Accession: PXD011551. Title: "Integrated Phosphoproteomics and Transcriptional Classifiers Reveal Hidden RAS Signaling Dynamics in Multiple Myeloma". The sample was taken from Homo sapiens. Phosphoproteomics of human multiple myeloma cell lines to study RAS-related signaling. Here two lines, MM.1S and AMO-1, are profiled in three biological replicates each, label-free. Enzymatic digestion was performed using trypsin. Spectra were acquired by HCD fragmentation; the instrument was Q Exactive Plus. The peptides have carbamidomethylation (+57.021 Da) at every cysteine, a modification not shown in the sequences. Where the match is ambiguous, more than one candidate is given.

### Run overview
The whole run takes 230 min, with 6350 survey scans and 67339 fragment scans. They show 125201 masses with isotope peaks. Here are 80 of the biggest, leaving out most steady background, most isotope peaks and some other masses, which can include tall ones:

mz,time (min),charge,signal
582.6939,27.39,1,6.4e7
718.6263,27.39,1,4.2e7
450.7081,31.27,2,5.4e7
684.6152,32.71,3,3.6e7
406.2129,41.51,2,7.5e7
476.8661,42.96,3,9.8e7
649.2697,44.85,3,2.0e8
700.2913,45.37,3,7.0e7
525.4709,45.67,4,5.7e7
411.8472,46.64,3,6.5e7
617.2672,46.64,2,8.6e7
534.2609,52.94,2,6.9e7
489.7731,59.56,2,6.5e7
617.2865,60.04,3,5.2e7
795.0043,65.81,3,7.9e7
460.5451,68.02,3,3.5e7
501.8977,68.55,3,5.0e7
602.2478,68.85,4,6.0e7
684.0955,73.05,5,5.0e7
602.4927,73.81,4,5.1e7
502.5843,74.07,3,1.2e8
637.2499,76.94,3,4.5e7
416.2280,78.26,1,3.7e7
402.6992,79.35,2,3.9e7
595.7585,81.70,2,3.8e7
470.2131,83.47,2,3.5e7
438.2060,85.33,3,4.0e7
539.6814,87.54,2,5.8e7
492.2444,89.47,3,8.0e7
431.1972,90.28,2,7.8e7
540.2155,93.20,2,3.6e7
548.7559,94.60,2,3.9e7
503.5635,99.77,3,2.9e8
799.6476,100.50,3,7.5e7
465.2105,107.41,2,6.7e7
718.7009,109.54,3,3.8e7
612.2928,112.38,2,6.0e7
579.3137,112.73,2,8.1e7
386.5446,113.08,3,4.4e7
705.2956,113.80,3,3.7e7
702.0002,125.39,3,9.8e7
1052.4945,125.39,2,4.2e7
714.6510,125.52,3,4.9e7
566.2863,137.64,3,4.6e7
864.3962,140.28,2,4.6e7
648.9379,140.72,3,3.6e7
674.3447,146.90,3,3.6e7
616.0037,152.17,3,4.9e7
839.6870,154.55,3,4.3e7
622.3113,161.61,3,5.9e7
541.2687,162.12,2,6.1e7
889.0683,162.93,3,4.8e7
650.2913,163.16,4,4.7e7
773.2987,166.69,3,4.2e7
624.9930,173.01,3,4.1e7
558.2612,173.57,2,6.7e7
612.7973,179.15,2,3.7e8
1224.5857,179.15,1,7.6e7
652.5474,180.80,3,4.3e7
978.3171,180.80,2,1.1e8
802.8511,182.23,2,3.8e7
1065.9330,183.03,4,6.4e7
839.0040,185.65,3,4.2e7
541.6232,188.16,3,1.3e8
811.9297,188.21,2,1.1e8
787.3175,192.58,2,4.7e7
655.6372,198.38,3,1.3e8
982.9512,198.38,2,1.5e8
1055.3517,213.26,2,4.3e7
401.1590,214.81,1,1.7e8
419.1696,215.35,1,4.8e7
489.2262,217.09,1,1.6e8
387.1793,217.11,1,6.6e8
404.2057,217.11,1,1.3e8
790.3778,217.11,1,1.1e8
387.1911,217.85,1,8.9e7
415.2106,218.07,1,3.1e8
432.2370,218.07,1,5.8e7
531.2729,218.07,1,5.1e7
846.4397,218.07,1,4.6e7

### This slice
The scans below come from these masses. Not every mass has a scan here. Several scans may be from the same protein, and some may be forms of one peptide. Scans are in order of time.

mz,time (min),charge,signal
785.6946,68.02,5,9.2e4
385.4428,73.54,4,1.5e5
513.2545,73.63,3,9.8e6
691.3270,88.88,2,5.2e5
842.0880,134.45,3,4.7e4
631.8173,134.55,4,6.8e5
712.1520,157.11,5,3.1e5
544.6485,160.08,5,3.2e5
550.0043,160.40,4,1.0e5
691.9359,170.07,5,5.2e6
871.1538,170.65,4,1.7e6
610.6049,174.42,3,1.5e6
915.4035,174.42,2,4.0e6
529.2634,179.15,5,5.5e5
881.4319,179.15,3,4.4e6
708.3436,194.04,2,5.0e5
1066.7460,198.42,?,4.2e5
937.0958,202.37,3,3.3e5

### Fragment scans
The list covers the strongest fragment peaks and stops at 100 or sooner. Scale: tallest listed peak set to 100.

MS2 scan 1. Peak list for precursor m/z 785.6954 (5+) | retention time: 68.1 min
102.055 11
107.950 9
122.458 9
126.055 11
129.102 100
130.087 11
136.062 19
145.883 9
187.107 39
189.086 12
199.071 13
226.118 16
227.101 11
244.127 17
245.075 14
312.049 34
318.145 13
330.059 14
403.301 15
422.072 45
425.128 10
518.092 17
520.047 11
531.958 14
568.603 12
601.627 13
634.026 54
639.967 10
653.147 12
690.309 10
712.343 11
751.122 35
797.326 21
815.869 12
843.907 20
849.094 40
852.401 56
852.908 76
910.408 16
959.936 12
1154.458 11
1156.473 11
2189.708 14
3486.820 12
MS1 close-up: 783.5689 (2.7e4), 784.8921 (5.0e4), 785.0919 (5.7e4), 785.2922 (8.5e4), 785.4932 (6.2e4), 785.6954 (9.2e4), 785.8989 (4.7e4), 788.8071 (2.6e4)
Peak labels: 797.326 is y7, 1156.473 is y10 +EET, 244.127 is b2 +KD, 129.102 is y1-H2O, 130.087 is y1-NH3, 226.118 is b2-H2O, 227.101 is b2-NH3, 910.408 is b8-NH3, 102.055 is imm E
Assignment: KDAACQRPHEDCENS(ph)AGEEEDEEEETM(ox)DSETAK with an M+2 precursor
Confidence: 0.40
Runners-up: KDAACQRPHEDCEN(deam)S(ph)AGEEEDEEEETM(ox)DSETAK with an M+1 precursor [0.15]
Deamidation and a 13C precursor both add about 1 Da.
From: Transcription regulator protein BACH2 (BACH2, Q9BYV9), if the peptide is right

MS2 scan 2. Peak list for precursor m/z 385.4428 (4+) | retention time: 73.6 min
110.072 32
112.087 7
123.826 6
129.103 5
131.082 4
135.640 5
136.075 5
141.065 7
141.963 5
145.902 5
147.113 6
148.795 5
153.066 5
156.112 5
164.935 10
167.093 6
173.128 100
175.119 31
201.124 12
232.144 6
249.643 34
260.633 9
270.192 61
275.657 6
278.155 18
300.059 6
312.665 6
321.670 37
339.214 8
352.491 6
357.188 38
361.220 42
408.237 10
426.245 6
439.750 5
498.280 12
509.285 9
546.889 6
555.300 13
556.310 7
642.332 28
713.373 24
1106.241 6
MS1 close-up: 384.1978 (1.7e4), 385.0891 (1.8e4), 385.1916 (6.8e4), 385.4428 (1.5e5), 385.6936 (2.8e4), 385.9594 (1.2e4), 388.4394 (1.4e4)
Peak labels: 175.119 is y1 +R, 361.220 is y3 +SV, 498.280 is y4 +H, 249.643 is y4++, 555.300 is y5 +G, 278.155 is y5++, 642.332 is y6 +S, 321.670 is y6++, 713.373 is y7 +A, 357.188 is y7++, 270.192 is b2 +RL, 312.665 is y6-H2O++, 339.214 is b3-H2O, 426.245 is b4-H2O, 173.128 is internal LS-CO, 201.124 is internal LS, 110.072 is imm H, 112.087 is imm R-NH3
Assignment: RLSSTS(ph)LASGHSVR with an M+1 precursor
Confidence: 0.25
Runners-up: RLS(ph)STSLASGHSVR with an M+1 precursor [0.25]; RLSS(ph)TSLASGHSVR with an M+1 precursor [0.25]; RLSST(ph)SLASGHSVR with an M+1 precursor [0.20]
The peaks do not settle the modification site.
From: Serine/threonine-protein kinase D2 (PRKD2, Q9BZL6)

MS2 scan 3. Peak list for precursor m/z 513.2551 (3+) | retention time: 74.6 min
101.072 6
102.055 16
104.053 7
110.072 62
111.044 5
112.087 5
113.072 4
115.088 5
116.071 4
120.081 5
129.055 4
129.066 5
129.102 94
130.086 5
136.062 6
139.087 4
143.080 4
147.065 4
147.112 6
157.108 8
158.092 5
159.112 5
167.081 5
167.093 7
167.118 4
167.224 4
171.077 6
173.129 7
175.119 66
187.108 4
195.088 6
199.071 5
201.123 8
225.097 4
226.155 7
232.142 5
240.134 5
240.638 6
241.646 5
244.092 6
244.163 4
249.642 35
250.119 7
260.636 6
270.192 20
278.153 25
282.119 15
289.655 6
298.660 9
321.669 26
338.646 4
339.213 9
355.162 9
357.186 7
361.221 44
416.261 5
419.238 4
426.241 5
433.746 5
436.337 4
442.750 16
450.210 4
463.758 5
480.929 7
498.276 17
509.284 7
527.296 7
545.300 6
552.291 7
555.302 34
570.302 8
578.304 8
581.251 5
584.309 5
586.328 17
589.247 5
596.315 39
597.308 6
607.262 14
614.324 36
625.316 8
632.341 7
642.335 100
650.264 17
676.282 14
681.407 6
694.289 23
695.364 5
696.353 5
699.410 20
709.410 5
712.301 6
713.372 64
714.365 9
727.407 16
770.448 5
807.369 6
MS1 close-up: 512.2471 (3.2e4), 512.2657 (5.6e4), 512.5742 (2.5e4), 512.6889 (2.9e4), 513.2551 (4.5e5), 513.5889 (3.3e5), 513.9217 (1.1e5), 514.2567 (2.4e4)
Peak labels: 175.119 is y1 +R, 361.221 is y3 +SV, 498.276 is y4 +H, 249.642 is y4++, 555.302 is y5 +G, 278.153 is y5++, 642.335 is y6 +S, 321.669 is y6++, 713.372 is y7 +A, 357.186 is y7++, 270.192 is b2 +RL, 712.301 is b6, 157.108 is y1-H2O, 158.092 is y1-NH3, 240.638 is y4-H2O++, 695.364 is y7-H2O, 339.213 is b3-H3PO4, 426.241 is b4-H3PO4, 527.296 is b5-H3PO4, 607.262 is b5-H2O, 614.324 is b6-H3PO4, 694.289 is b6-H2O, 727.407 is b7-H3PO4, 807.369 is b7-H2O, 159.112 is internal SV-CO, 167.093 is internal GH-CO, 173.129 is internal SL-CO, 187.108 is internal SV, 195.088 is internal GH, 201.123 is internal SL, 225.097 is internal HS, 282.119 is internal SGH, 110.072 is imm H, 112.087 is imm R-NH3
Assignment: RLS(ph)STSLASGHSVR
Confidence: 0.65
Runners-up: RLSS(ph)TSLASGHSVR [0.20]; RLSSTS(ph)LASGHSVR [0.05]
The peaks do not settle the modification site.
From: Serine/threonine-protein kinase D2 (PRKD2, Q9BZL6)

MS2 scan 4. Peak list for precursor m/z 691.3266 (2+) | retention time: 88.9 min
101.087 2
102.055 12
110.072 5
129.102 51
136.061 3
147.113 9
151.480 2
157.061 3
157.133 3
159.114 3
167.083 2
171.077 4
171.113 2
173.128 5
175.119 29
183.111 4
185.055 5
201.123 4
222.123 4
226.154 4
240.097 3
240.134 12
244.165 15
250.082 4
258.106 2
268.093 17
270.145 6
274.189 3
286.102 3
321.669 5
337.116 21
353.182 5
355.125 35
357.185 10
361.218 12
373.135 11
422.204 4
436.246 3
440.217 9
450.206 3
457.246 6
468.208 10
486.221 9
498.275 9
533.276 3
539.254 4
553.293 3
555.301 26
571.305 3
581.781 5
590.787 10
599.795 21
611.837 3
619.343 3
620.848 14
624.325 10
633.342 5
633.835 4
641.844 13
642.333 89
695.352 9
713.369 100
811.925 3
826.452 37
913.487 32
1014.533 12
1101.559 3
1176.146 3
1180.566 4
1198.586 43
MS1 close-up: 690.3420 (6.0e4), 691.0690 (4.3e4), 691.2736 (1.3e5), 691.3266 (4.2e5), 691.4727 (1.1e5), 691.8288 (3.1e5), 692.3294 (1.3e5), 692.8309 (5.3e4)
Peak labels: 175.119 is y1 +R, 274.189 is y2 +V, 361.218 is y3 +S, 498.275 is y4 +H, 555.301 is y5 +G, 642.333 is y6 +S, 321.669 is y6++, 713.369 is y7 +A, 357.185 is y7++, 826.452 is y8 +L, 913.487 is y9 +S, 457.246 is y9++, 1014.533 is y10 +T, 1101.559 is y11 +S, 624.325 is y6-H2O, 695.352 is y7-H2O, 183.111 is b2-H3PO4, 270.145 is b3-H3PO4, 571.305 is b6-H3PO4, 173.128 is internal SL-CO, 201.123 is internal SL, 110.072 is imm H
Assignment: LS(ph)STSLASGHSVR
Confidence: 0.65
Runners-up: LSS(ph)TSLASGHSVR [0.35]
The peaks do not settle the modification site.
From: Serine/threonine-protein kinase D2 (PRKD2, Q9BZL6)

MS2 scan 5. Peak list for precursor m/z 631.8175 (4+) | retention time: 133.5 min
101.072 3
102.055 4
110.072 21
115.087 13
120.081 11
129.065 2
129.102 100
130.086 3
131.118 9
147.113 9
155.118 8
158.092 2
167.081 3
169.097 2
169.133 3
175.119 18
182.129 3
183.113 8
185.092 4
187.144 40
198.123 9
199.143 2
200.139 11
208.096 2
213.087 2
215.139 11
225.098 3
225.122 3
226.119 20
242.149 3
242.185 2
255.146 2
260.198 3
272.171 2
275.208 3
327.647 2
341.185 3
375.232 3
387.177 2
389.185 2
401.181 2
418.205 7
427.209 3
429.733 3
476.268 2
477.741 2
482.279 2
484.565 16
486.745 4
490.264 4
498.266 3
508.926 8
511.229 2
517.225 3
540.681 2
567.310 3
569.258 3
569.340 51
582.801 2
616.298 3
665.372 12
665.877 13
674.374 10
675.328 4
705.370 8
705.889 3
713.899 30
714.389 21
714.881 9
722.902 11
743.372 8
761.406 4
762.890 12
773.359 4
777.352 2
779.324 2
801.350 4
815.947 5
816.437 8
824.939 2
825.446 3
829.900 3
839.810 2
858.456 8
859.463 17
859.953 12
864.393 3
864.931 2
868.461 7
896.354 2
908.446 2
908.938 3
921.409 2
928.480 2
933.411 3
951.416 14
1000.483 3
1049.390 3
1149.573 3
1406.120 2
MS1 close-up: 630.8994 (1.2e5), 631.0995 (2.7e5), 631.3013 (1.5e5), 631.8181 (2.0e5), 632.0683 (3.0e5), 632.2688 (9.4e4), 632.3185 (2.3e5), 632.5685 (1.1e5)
Peak labels: 175.119 is y1 +R, 375.232 is y3 +SL, 569.340 is y5 +PP, 616.298 is y11++, 762.890 is y14++ +PPV, 508.926 is y14+++, 864.931 is y16++ +GF, 908.446 is y17++ +S, 200.139 is b2 +KA, 427.209 is b9++, 1000.483 is b10 +F, 158.092 is y1-NH3, 567.310 is y11-H3PO4++, 665.372 is y13-H3PO4++, 713.899 is y14-H3PO4++, 815.947 is y16-H3PO4++, 859.463 is y17-H3PO4++, 1149.573 is y23-H3PO4++, 182.129 is b2-H2O, 183.113 is b2-NH3, 418.205 is b9-H2O++, 110.072 is imm H, 120.081 is imm F, 665.877 is y13-H3PO4++ isotope
Assignment: KAPSTSHSGFPPVANGPRS(ph)PPSLR
Confidence: 0.99
Runners-up: n/a
From: Microtubule-associated protein 1S (MAP1S, Q66K74)

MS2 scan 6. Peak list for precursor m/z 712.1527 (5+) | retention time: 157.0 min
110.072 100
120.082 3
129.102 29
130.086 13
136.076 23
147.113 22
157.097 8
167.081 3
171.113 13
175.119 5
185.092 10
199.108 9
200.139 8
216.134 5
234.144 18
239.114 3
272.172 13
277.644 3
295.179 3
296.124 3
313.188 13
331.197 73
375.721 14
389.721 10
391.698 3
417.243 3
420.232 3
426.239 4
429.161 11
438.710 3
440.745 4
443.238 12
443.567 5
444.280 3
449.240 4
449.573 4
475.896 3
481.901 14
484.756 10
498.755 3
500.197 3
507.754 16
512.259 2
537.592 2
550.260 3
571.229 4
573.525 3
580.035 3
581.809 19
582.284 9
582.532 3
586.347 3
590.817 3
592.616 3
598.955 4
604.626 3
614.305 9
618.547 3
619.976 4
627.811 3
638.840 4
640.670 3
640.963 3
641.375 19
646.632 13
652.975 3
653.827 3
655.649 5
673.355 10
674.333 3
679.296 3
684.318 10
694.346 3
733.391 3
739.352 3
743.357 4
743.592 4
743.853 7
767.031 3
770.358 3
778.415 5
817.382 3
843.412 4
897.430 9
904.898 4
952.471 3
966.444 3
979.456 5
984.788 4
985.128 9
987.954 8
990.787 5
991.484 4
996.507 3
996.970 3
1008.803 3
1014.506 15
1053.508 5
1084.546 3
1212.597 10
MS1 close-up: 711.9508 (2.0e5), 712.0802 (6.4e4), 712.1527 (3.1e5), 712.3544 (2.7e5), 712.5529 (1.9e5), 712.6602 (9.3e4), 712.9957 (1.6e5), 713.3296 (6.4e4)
Peak labels: 147.113 is y1 +K, 234.144 is y2 +S, 331.197 is y3 +P, 444.280 is y4 +I, 586.347 is y6 +AA, 1014.506 is y10, 507.754 is y10++, 1212.597 is y12 +PT, 641.375 is b6, 389.721 is b7++ +H, 638.840 is b12++, 426.239 is b12+++, 481.901 is b13+++ +S(ph), 996.970 is b18++, 1053.508 is b19++ +L, 952.471 is b26+++, 990.787 is b27+++ +D, 129.102 is y1-H2O, 130.086 is y1-NH3, 216.134 is y2-H2O, 313.188 is y3-H2O, 157.097 is y3-H2O++, 996.507 is y10-H2O, 498.755 is y10-H2O++, 673.355 is b13-H3PO4++, 987.954 is b18-H2O++, 167.081 is internal SP-H2O, 171.113 is internal GL, 185.092 is internal SP, 199.108 is internal TP, 239.114 is internal HT, 429.161 is internal PSED, 500.197 is internal PSEDA, 110.072 is imm H, 136.076 is imm Y
Assignment: RGLLSNHTGSPRS(ph)PSTTYLHTPTPSEDAAIPSK with an M+1 precursor
Confidence: 0.60
Runners-up: RGLLSNHTGS(ph)PRSPSTTYLHTPTPSEDAAIPSK with an M+1 precursor [0.15]
The peaks do not settle the modification site.
From: Chromatin assembly factor 1 subunit A (CHAF1A, Q13111), if the peptide is right

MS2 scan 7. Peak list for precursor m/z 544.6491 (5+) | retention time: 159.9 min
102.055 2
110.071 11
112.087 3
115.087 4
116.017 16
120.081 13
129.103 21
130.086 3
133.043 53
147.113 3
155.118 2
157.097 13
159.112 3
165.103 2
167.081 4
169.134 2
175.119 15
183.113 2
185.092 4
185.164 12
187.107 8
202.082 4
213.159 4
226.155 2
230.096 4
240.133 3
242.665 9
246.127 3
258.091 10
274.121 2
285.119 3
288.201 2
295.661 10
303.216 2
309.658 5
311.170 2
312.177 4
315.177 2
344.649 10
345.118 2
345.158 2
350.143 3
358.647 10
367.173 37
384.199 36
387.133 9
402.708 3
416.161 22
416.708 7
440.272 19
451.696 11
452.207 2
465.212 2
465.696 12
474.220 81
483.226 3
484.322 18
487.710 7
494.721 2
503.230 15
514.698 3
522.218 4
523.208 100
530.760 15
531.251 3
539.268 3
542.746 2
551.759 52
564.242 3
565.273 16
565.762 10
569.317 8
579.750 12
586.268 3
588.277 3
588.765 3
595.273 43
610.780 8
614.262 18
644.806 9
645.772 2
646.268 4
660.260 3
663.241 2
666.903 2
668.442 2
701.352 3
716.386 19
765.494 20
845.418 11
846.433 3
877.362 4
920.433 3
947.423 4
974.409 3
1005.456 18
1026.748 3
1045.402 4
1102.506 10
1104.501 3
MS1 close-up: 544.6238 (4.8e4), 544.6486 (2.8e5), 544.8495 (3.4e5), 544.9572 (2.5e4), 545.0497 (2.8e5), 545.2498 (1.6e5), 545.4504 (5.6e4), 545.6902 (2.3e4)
Peak labels: 147.113 is y1 +K, 303.216 is y2 +R, 440.272 is y3 +H, 569.317 is y4 +E, 716.386 is y5 +F, 845.418 is y6 +E, 1005.456 is y7 +C, 503.230 is y7++, 1102.506 is y8 +P, 551.759 is y8++, 595.273 is y9++ +S, 644.806 is y10++ +V, 701.352 is y11++ +L, 315.177 is b3 +RSA, 358.647 is b6++ +S(ph)PH, 416.161 is b7++ +D, 465.696 is b8++ +V, 1045.402 is b9 +D, 523.208 is b9++, 579.750 is b10++ +L, 129.103 is y1-H2O, 130.086 is y1-NH3, 494.721 is y7-NH3++, 542.746 is y8-H2O++, 586.268 is y9-H2O++, 384.199 is b4-H3PO4, 309.658 is b6-H3PO4++, 367.173 is b7-H3PO4++, 416.708 is b8-H3PO4++, 947.423 is b9-H3PO4, 474.220 is b9-H3PO4++, 514.698 is b9-NH3++, 530.760 is b10-H3PO4++, 610.780 is b11-H3PO4++, 157.097 is internal SP-CO, 159.112 is internal VS-CO, 167.081 is internal SP-H2O, 185.092 is internal SP, 185.164 is internal LV-CO, 187.107 is internal VS, 213.159 is internal LV, 230.096 is internal PC-CO, 246.127 is internal LC-CO, 258.091 is internal PC, 274.121 is internal LC, 350.143 is internal PHD, 387.133 is internal PCE, 564.242 is internal PHDVD, 663.241 is internal PCEFE, 102.055 is imm E, 110.071 is imm H, 112.087 is imm R-NH3, 120.081 is imm F, 133.043 is imm C(cam)
Assignment: RSAS(ph)PHDVDLCLVSPCEFEHRK
Confidence: 0.98
Runners-up: n/a
From: Microtubule-associated protein 1S (MAP1S, Q66K74)

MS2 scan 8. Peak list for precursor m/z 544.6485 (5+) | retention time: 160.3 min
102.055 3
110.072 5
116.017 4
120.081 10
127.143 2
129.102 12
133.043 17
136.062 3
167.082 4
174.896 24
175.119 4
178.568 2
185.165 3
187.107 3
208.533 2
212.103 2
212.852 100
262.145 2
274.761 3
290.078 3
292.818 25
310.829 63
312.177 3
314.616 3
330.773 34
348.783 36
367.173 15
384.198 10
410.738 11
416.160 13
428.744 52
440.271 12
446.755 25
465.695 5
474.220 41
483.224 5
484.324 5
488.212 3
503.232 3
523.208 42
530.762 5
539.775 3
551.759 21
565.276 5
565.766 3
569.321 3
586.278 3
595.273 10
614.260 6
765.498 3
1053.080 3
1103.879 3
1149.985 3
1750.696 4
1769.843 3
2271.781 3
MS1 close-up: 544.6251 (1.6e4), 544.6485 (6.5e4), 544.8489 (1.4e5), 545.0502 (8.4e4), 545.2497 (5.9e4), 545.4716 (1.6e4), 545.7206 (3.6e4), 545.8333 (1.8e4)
Same precursor as scan 7 and at about the same time. Shared peaks include that scan's b7++, b8++, b9++, y3, y7++, y8++ and y9++.
Peak labels: 440.271 is y3 +HRK, 503.232 is y7++, 551.759 is y8++ +P, 595.273 is y9++ +S, 416.160 is b7++, 465.695 is b8++ +V, 523.208 is b9++ +D, 129.102 is y1-H2O, 384.198 is b4-H3PO4, 367.173 is b7-H3PO4++, 474.220 is b9-H3PO4++, 530.762 is b10-H3PO4++, 102.055 is imm E, 110.072 is imm H, 120.081 is imm F, 133.043 is imm C(cam)
Assignment: RSAS(ph)PHDVDLCLVSPCEFEHRK
Confidence: 0.70
Runners-up: RS(ph)ASPHDVDLCLVSPCEFEHRK [0.20]
The peaks do not settle the modification site.
From: Microtubule-associated protein 1S (MAP1S, Q66K74)

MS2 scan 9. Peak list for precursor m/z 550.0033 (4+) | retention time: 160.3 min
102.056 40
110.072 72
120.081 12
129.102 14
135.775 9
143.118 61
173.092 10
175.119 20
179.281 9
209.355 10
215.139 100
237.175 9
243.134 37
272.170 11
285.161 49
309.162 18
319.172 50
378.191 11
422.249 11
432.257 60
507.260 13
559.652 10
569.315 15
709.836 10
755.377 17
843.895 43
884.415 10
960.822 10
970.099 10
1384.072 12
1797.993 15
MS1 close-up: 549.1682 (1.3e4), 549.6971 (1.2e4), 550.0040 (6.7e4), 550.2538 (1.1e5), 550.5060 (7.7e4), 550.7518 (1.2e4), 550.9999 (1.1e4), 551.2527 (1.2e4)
Peak labels: 175.119 is y1 +R, 319.172 is y3 +GS, 432.257 is y4 +L, 569.315 is y5 +H, 285.161 is y5++, 755.377 is y7 +GE, 378.191 is y7++, 884.415 is y8 +E, 243.134 is b2 +LE, 843.895 is y15-H3PO4++, 215.139 is a2, 173.092 is internal TA, 102.056 is imm E, 110.072 is imm H, 120.081 is imm F
Assignment: LEAVTARS(ph)FEEEGEHLGSR
Confidence: 0.60
Runners-up: LEAVT(ph)ARSFEEEGEHLGSR [0.30]
The peaks do not settle the modification site.
From: Oxysterol-binding protein-related protein 1 (OSBPL1A, Q9BXW6)

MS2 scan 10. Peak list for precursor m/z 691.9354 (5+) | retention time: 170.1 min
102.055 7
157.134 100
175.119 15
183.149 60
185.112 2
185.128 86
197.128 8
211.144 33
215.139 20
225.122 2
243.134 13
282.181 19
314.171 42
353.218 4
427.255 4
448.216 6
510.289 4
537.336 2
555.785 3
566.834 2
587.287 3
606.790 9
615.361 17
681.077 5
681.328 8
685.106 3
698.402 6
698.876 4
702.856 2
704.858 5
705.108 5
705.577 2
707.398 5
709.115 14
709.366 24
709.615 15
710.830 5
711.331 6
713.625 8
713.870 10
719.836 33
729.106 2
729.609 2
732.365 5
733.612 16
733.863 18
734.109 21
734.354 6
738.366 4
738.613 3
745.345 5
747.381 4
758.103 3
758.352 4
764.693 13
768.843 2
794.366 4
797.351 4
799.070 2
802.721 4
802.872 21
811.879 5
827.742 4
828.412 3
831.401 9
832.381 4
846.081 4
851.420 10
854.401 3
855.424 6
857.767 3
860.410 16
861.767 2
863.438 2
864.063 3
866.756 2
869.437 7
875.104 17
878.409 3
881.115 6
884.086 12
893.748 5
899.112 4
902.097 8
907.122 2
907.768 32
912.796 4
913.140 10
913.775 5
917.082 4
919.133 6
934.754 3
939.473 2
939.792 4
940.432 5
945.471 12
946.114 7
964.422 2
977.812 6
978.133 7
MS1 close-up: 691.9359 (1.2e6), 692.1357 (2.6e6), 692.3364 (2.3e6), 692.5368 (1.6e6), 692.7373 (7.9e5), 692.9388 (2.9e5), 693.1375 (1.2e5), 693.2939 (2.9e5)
Peak labels: 175.119 is y1 +R, 448.216 is y4 +GSE, 745.345 is y7 +PAE, 832.381 is y8 +S, 606.790 is y11++ +SHR, 719.836 is y13++ +PE, 940.432 is y25+++, 185.128 is b2 +AL, 314.171 is b3 +E, 427.255 is b4 +L, 710.830 is y13-H2O++, 711.331 is y13-NH3++, 802.872 is y15-H3PO4++, 157.134 is a2, 282.181 is internal PLA, 353.218 is internal PLAA, 102.055 is imm E
Assignment: ALELPLAAS(ph)SIPRPRTPS(ph)PESHRSPAEGSER
Confidence: 0.20
Runners-up: ALELPLAASSIPRPRT(ph)PS(ph)PESHRSPAEGSER [0.20]; ALELPLAAS(ph)SIPRPRT(ph)PSPESHRSPAEGSER [0.15]; ALELPLAASS(ph)IPRPRTPS(ph)PESHRSPAEGSER [0.10]
The peaks do not settle the modification site.
From: Microtubule-associated protein 1S (MAP1S, Q66K74), if the peptide is right

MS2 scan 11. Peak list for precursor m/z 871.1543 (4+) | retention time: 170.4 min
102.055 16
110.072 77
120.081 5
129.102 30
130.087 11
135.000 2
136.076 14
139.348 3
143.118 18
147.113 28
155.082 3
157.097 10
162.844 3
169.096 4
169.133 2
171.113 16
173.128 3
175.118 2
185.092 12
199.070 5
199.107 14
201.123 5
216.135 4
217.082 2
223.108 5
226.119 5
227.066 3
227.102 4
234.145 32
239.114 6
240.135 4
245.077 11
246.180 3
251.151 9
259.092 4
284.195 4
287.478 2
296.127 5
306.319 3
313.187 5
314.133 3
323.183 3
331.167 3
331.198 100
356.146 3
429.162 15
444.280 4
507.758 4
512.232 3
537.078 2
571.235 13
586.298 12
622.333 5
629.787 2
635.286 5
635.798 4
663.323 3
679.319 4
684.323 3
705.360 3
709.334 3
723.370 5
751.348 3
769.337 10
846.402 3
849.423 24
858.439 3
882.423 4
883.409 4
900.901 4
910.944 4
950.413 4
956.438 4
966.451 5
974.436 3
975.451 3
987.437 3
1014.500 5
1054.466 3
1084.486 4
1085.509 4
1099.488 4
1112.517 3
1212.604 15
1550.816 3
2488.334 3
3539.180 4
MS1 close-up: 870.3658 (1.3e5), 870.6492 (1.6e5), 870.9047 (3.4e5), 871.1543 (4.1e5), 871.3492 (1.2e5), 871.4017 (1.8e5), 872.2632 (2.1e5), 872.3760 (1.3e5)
Peak labels: 147.113 is y1 +K, 234.145 is y2 +S, 331.198 is y3 +P, 444.280 is y4 +I, 1014.500 is y10, 507.758 is y10++, 1212.604 is y12 +PT, 171.113 is b2 +GL, 284.195 is b3 +L, 622.333 is b6 +SNH, 723.370 is b7 +T, 129.102 is y1-H2O, 130.087 is y1-NH3, 216.135 is y2-H2O, 313.187 is y3-H2O, 157.097 is y3-H2O++, 705.360 is b7-H2O, 849.423 is b9-H3PO4, 635.286 is b12-H3PO4++, 966.451 is b18-H3PO4++, 1085.509 is b20-H3PO4++, 143.118 is a2, 173.128 is internal LS-CO, 185.092 is internal PS, 199.070 is internal SE-H2O, 199.107 is internal TP, 201.123 is internal LS, 217.082 is internal SE, 227.066 is internal ED-H2O, 239.114 is internal HT, 245.077 is internal ED, 251.151 is internal LH, 314.133 is internal PSE, 429.162 is internal PSED, 512.232 is internal PTPSE, 571.235 is internal PSEDAA, 102.055 is imm E, 110.072 is imm H, 136.076 is imm Y
Assignment: GLLSNHTGS(ph)PRS(ph)PSTTYLHTPTPSEDAAIPSK with an M+2 precursor
Confidence: 0.70
Runners-up: n/a
From: Chromatin assembly factor 1 subunit A (CHAF1A, Q13111), if the peptide is right

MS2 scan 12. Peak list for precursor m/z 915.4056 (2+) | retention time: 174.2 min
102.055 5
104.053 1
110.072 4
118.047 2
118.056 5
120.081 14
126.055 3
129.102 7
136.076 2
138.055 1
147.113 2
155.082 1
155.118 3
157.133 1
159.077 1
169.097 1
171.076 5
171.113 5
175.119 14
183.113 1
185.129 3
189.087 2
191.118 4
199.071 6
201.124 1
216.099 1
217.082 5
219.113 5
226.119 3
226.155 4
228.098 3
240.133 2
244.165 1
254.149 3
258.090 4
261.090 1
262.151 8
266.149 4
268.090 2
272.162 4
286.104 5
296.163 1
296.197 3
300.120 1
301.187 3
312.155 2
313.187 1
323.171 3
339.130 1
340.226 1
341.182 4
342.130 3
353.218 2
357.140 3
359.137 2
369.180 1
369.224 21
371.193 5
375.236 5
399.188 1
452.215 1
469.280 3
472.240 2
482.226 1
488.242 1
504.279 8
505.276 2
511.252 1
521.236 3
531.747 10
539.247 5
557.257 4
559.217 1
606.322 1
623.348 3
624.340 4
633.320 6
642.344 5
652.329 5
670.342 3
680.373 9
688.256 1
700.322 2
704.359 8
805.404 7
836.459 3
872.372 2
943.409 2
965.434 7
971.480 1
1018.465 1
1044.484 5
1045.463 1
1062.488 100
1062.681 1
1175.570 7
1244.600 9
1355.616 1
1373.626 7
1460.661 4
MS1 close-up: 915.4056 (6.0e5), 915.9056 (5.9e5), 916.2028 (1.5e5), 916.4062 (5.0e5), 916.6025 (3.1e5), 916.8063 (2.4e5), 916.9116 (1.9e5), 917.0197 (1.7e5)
Peak labels: 175.119 is y1 +R, 262.151 is y2 +S, 375.236 is y3 +L, 504.279 is y4 +E, 633.320 is y5 +E, 704.359 is y6 +A, 805.404 is y7 +T, 965.434 is y8 +C, 1062.488 is y9 +P, 531.747 is y9++, 1175.570 is y10 +L, 171.113 is b2 +LG, 272.162 is b3 +T, 1044.484 is y9-H2O, 1045.463 is y9-NH3, 1244.600 is y11-H3PO4, 1373.626 is y12-H3PO4, 1460.661 is y13-H3PO4, 254.149 is b3-H2O, 341.182 is b4-H2O, 557.257 is b6-H3PO4, 670.342 is b7-H3PO4, 244.165 is a3, 159.077 is internal GT, 171.076 is internal TS-H2O, 183.113 is internal LS-H2O, 189.087 is internal TS, 199.071 is internal SE-H2O, 201.124 is internal LS, 217.082 is internal SE, 258.090 is internal PC, 359.137 is internal PCT, 559.217 is internal PCTAE, 688.256 is internal PCTAEE, 102.055 is imm E
Assignment: LGTSES(ph)LPCTAEELSR
Confidence: 0.98
Runners-up: n/a
From: Serine/threonine-protein kinase D2 (PRKD2, Q9BZL6)

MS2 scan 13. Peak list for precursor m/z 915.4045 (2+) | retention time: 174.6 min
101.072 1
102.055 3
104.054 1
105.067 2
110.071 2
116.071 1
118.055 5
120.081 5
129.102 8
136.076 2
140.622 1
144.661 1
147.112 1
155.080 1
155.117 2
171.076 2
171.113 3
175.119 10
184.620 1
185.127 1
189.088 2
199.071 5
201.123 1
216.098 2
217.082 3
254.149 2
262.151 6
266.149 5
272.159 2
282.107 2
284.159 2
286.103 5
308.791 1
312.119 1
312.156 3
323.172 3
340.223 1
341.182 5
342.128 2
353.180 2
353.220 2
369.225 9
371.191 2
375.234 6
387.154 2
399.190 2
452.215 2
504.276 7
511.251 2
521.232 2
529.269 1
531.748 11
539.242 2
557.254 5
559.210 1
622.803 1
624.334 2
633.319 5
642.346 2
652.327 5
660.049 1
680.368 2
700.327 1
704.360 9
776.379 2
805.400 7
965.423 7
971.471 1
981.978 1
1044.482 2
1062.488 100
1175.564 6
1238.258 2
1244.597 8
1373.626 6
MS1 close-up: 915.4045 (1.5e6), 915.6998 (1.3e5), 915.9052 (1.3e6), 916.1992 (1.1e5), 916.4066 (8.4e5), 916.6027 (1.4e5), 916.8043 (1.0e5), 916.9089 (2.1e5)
Same precursor as scan 12 and at about the same time. Shared peaks include scan 12's y4, y5, y6, y7, y8, y9, y9++ and y10.
Peak labels: 175.119 is y1 +R, 262.151 is y2 +S, 375.234 is y3 +L, 504.276 is y4 +E, 633.319 is y5 +E, 704.360 is y6 +A, 805.400 is y7 +T, 965.423 is y8 +C, 1062.488 is y9 +P, 531.748 is y9++, 1175.564 is y10 +L, 171.113 is b2 +LG, 272.159 is b3 +T, 1044.482 is y9-H2O, 1244.597 is y11-H3PO4, 622.803 is y11-H3PO4++, 1373.626 is y12-H3PO4, 254.149 is b3-H2O, 341.182 is b4-H2O, 557.254 is b6-H3PO4, 171.076 is internal TS-H2O, 189.088 is internal TS, 199.071 is internal SE-H2O, 201.123 is internal LS, 217.082 is internal SE, 102.055 is imm E
Assignment: LGTSES(ph)LPCTAEELSR
Confidence: 0.98
Runners-up: n/a
From: Serine/threonine-protein kinase D2 (PRKD2, Q9BZL6)

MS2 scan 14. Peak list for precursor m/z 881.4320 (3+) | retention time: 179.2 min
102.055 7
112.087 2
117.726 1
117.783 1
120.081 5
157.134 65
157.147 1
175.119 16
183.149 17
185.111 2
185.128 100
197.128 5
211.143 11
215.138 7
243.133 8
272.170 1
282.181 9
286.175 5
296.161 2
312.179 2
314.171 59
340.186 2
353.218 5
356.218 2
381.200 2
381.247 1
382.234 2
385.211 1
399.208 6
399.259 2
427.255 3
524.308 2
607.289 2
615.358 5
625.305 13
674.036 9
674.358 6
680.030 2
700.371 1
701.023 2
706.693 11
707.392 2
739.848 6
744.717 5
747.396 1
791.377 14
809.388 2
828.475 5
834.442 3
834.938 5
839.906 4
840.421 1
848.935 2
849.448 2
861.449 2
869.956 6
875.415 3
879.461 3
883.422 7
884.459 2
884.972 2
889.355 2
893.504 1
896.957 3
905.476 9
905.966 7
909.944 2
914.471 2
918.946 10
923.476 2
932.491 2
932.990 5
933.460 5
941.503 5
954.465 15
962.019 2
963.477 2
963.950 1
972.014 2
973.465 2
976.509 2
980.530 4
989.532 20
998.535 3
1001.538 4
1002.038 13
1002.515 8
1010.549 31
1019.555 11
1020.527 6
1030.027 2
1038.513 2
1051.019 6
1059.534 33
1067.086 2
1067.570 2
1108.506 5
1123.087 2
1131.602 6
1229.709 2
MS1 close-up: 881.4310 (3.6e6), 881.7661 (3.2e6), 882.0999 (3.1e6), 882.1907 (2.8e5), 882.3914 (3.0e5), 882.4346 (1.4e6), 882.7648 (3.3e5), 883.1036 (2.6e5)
Peak labels: 175.119 is y1 +R, 312.179 is y2 +H, 399.208 is y3 +S, 625.305 is y5 +PE, 889.355 is y7 +PS(ph), 185.128 is b2 +AL, 314.171 is b3 +E, 427.255 is b4 +L, 524.308 is b5 +P, 381.200 is y3-H2O, 607.289 is y5-H2O, 791.377 is y7-H3PO4, 739.848 is y12-H3PO4++, 839.906 is y14-H3PO4++, 883.422 is y15-H3PO4++, 918.946 is y16-H3PO4++, 954.465 is y17-H3PO4++, 1059.534 is y19-H3PO4++, 296.161 is b3-H2O, 828.475 is b16-H3PO4++, 157.134 is a2, 286.175 is a3, 399.259 is a4, 183.149 is internal LP-CO, 211.143 is internal LP, 215.138 is internal LE-CO, 243.133 is internal LE, 282.181 is internal PLA, 340.186 is internal ELP, 353.218 is internal PLAA, 356.218 is internal LEL, 385.211 is internal SSIP, 102.055 is imm E, 112.087 is imm R-NH3
Assignment: ALELPLAASSIPRPRT(ph)PS(ph)PESHR
Confidence: 0.90
Runners-up: ALELPLAASS(ph)IPRPRTPS(ph)PESHR [0.05]
The peaks do not settle the modification site.
From: Microtubule-associated protein 1S (MAP1S, Q66K74)

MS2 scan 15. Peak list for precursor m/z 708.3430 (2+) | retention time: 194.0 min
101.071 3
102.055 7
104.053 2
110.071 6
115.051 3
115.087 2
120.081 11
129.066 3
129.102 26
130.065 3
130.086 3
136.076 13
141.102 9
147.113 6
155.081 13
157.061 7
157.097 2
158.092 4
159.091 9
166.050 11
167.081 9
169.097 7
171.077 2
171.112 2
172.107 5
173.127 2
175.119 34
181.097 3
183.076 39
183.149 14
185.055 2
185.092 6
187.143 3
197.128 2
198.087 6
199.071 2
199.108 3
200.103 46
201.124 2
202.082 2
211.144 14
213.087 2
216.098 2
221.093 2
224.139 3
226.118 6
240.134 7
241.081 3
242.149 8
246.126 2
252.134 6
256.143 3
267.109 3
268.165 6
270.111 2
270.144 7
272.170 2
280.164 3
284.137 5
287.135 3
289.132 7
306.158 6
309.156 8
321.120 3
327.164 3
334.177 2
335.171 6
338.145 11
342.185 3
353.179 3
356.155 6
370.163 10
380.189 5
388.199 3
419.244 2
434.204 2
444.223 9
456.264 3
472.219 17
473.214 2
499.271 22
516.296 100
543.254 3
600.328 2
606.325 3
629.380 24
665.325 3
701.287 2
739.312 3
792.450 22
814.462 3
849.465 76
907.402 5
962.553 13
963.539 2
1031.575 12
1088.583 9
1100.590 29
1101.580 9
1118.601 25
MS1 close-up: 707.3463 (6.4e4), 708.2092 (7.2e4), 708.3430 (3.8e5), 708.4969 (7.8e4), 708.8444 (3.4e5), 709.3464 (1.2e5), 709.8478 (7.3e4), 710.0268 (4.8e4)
Peak labels: 175.119 is y1 +R, 306.158 is y2 +M, 419.244 is y3 +L, 516.296 is y4 +P, 629.380 is y5 +I, 792.450 is y6 +Y, 849.465 is y7 +G, 962.553 is y8 +L, 200.103 is b2 +AQ, 287.135 is b3 +S, 158.092 is y1-NH3, 289.132 is y2-NH3, 499.271 is y4-NH3, 1031.575 is y9-H3PO4, 1118.601 is y10-H3PO4, 183.076 is b2-NH3, 270.111 is b3-NH3, 356.155 is b4-H3PO4, 172.107 is a2, 171.112 is internal LG, 183.149 is internal IP-CO, 198.087 is internal QS-H2O, 211.144 is internal IP, 216.098 is internal QS, 221.093 is internal GY, 334.177 is internal LGY, 342.185 is internal PLM, 101.071 is imm Q, 104.053 is imm M, 136.076 is imm Y
Assignment: AQSS(ph)LGYIPLMR
Confidence: 0.98
Runners-up: n/a
From: Serine/threonine-protein kinase D2 (PRKD2, Q9BZL6)

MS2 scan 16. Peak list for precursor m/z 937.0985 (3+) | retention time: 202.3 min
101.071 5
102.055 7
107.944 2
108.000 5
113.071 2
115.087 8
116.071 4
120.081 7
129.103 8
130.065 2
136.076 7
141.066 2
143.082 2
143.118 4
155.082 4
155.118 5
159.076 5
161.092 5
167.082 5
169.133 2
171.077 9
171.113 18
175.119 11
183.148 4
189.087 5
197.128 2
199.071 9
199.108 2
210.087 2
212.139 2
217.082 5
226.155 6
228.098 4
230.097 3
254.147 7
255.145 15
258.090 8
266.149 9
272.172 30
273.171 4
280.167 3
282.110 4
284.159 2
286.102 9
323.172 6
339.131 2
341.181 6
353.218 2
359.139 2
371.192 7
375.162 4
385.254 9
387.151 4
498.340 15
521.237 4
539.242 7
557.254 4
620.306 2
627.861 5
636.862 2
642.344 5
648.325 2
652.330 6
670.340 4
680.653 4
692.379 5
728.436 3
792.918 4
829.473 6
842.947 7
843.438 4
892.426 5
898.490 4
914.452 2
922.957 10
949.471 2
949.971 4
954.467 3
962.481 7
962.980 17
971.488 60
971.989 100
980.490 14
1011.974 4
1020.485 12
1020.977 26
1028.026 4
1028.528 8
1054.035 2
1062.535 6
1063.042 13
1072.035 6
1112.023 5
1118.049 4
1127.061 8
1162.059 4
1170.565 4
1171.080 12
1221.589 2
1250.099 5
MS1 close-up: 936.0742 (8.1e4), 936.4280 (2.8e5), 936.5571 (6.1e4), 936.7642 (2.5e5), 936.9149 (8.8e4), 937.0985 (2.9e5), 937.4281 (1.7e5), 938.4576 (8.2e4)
Peak labels: 175.119 is y1 +R, 272.172 is y2 +P, 385.254 is y3 +L, 498.340 is y4 +L, 728.436 is y6 +TE, 829.473 is y7 +T, 620.306 is y10++ +SRS(ph), 1020.485 is y17++, 171.113 is b2 +LG, 255.145 is y2-NH3, 898.490 is y8-H3PO4, 1221.589 is y10-H2O, 627.861 is y11-H3PO4++, 692.379 is y12-H3PO4++, 842.947 is y15-H3PO4++, 922.957 is y16-H3PO4++, 971.488 is y17-H3PO4++, 1011.974 is y17-NH3++, 1028.026 is y18-H3PO4++, 254.147 is b3-H2O, 341.181 is b4-H2O, 557.254 is b6-H3PO4, 670.340 is b7-H3PO4, 143.118 is a2, 359.139 is internal PCT, 102.055 is imm E, 971.989 is y17-H3PO4++ isotope, 1028.528 is y18-H3PO4++ isotope
Assignment: LGTSES(ph)LPCTAEELSRS(ph)TTELLPR with an M+2 precursor
Confidence: 0.30
Runners-up: LGTS(ph)ESLPCTAEELSRS(ph)TTELLPR with an M+2 precursor [0.25]; LGTSES(ph)LPCTAEELS(ph)RSTTELLPR with an M+2 precursor [0.10]; LGT(ph)SESLPCTAEELSRS(ph)TTELLPR with an M+2 precursor [0.10]
The peaks do not settle the modification site.
From: Serine/threonine-protein kinase D2 (PRKD2, Q9BZL6), if the peptide is right

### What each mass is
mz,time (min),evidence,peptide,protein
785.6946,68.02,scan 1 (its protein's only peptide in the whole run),KDAACQRPHEDCENS(ph)AGEEEDEEEETM(ox)DSETAK with an M+2 precursor (only a guess),"BACH2, if the peptide is right (rests on one peptide)"
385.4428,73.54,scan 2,RLSSTS(ph)LASGHSVR with an M+1 precursor (site uncertain),PRKD2
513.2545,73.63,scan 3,RLS(ph)STSLASGHSVR (site uncertain),PRKD2
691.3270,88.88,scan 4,LS(ph)STSLASGHSVR (site uncertain),PRKD2
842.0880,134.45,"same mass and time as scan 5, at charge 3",KAPSTSHSGFPPVANGPRS(ph)PPSLR,MAP1S
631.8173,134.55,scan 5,KAPSTSHSGFPPVANGPRS(ph)PPSLR,MAP1S
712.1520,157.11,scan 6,RGLLSNHTGSPRS(ph)PSTTYLHTPTPSEDAAIPSK with an M+1 precursor (uncertain),"CHAF1A, if the peptide is right"
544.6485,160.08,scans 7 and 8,RSAS(ph)PHDVDLCLVSPCEFEHRK,MAP1S
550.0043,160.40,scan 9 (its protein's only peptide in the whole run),LEAVTARS(ph)FEEEGEHLGSR (site uncertain),OSBPL1A (rests on one peptide)
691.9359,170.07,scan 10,ALELPLAAS(ph)SIPRPRTPS(ph)PESHRSPAEGSER (only a guess),"MAP1S, if the peptide is right"
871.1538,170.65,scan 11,GLLSNHTGS(ph)PRS(ph)PSTTYLHTPTPSEDAAIPSK with an M+2 precursor (uncertain),"CHAF1A, if the peptide is right"
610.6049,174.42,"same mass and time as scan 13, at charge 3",LGTSES(ph)LPCTAEELSR,PRKD2
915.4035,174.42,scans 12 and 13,LGTSES(ph)LPCTAEELSR,PRKD2
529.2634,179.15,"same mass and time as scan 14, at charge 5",ALELPLAASSIPRPRT(ph)PS(ph)PESHR (site uncertain),MAP1S
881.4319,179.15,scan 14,ALELPLAASSIPRPRT(ph)PS(ph)PESHR (site uncertain),MAP1S
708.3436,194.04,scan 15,AQSS(ph)LGYIPLMR,PRKD2
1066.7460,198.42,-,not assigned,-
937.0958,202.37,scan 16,LGTSES(ph)LPCTAEELSRS(ph)TTELLPR with an M+2 precursor (only a guess),"PRKD2, if the peptide is right"

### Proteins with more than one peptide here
- Scans 2, 3, 4, 12, 13 and 15: 4 peptides of Serine/threonine-protein kinase D2 (PRKD2, Q9BZL6). These scans cover residues 195-224 and 372-383 of its 878 residues. Scan 16 may belong here too.
- Scans 5, 7, 8 and 14: 3 peptides of Microtubule-associated protein 1S (MAP1S, Q66K74). These scans cover residues 564-587, 623-645 and 728-749 of its 1059 residues. Scan 10 may belong here too.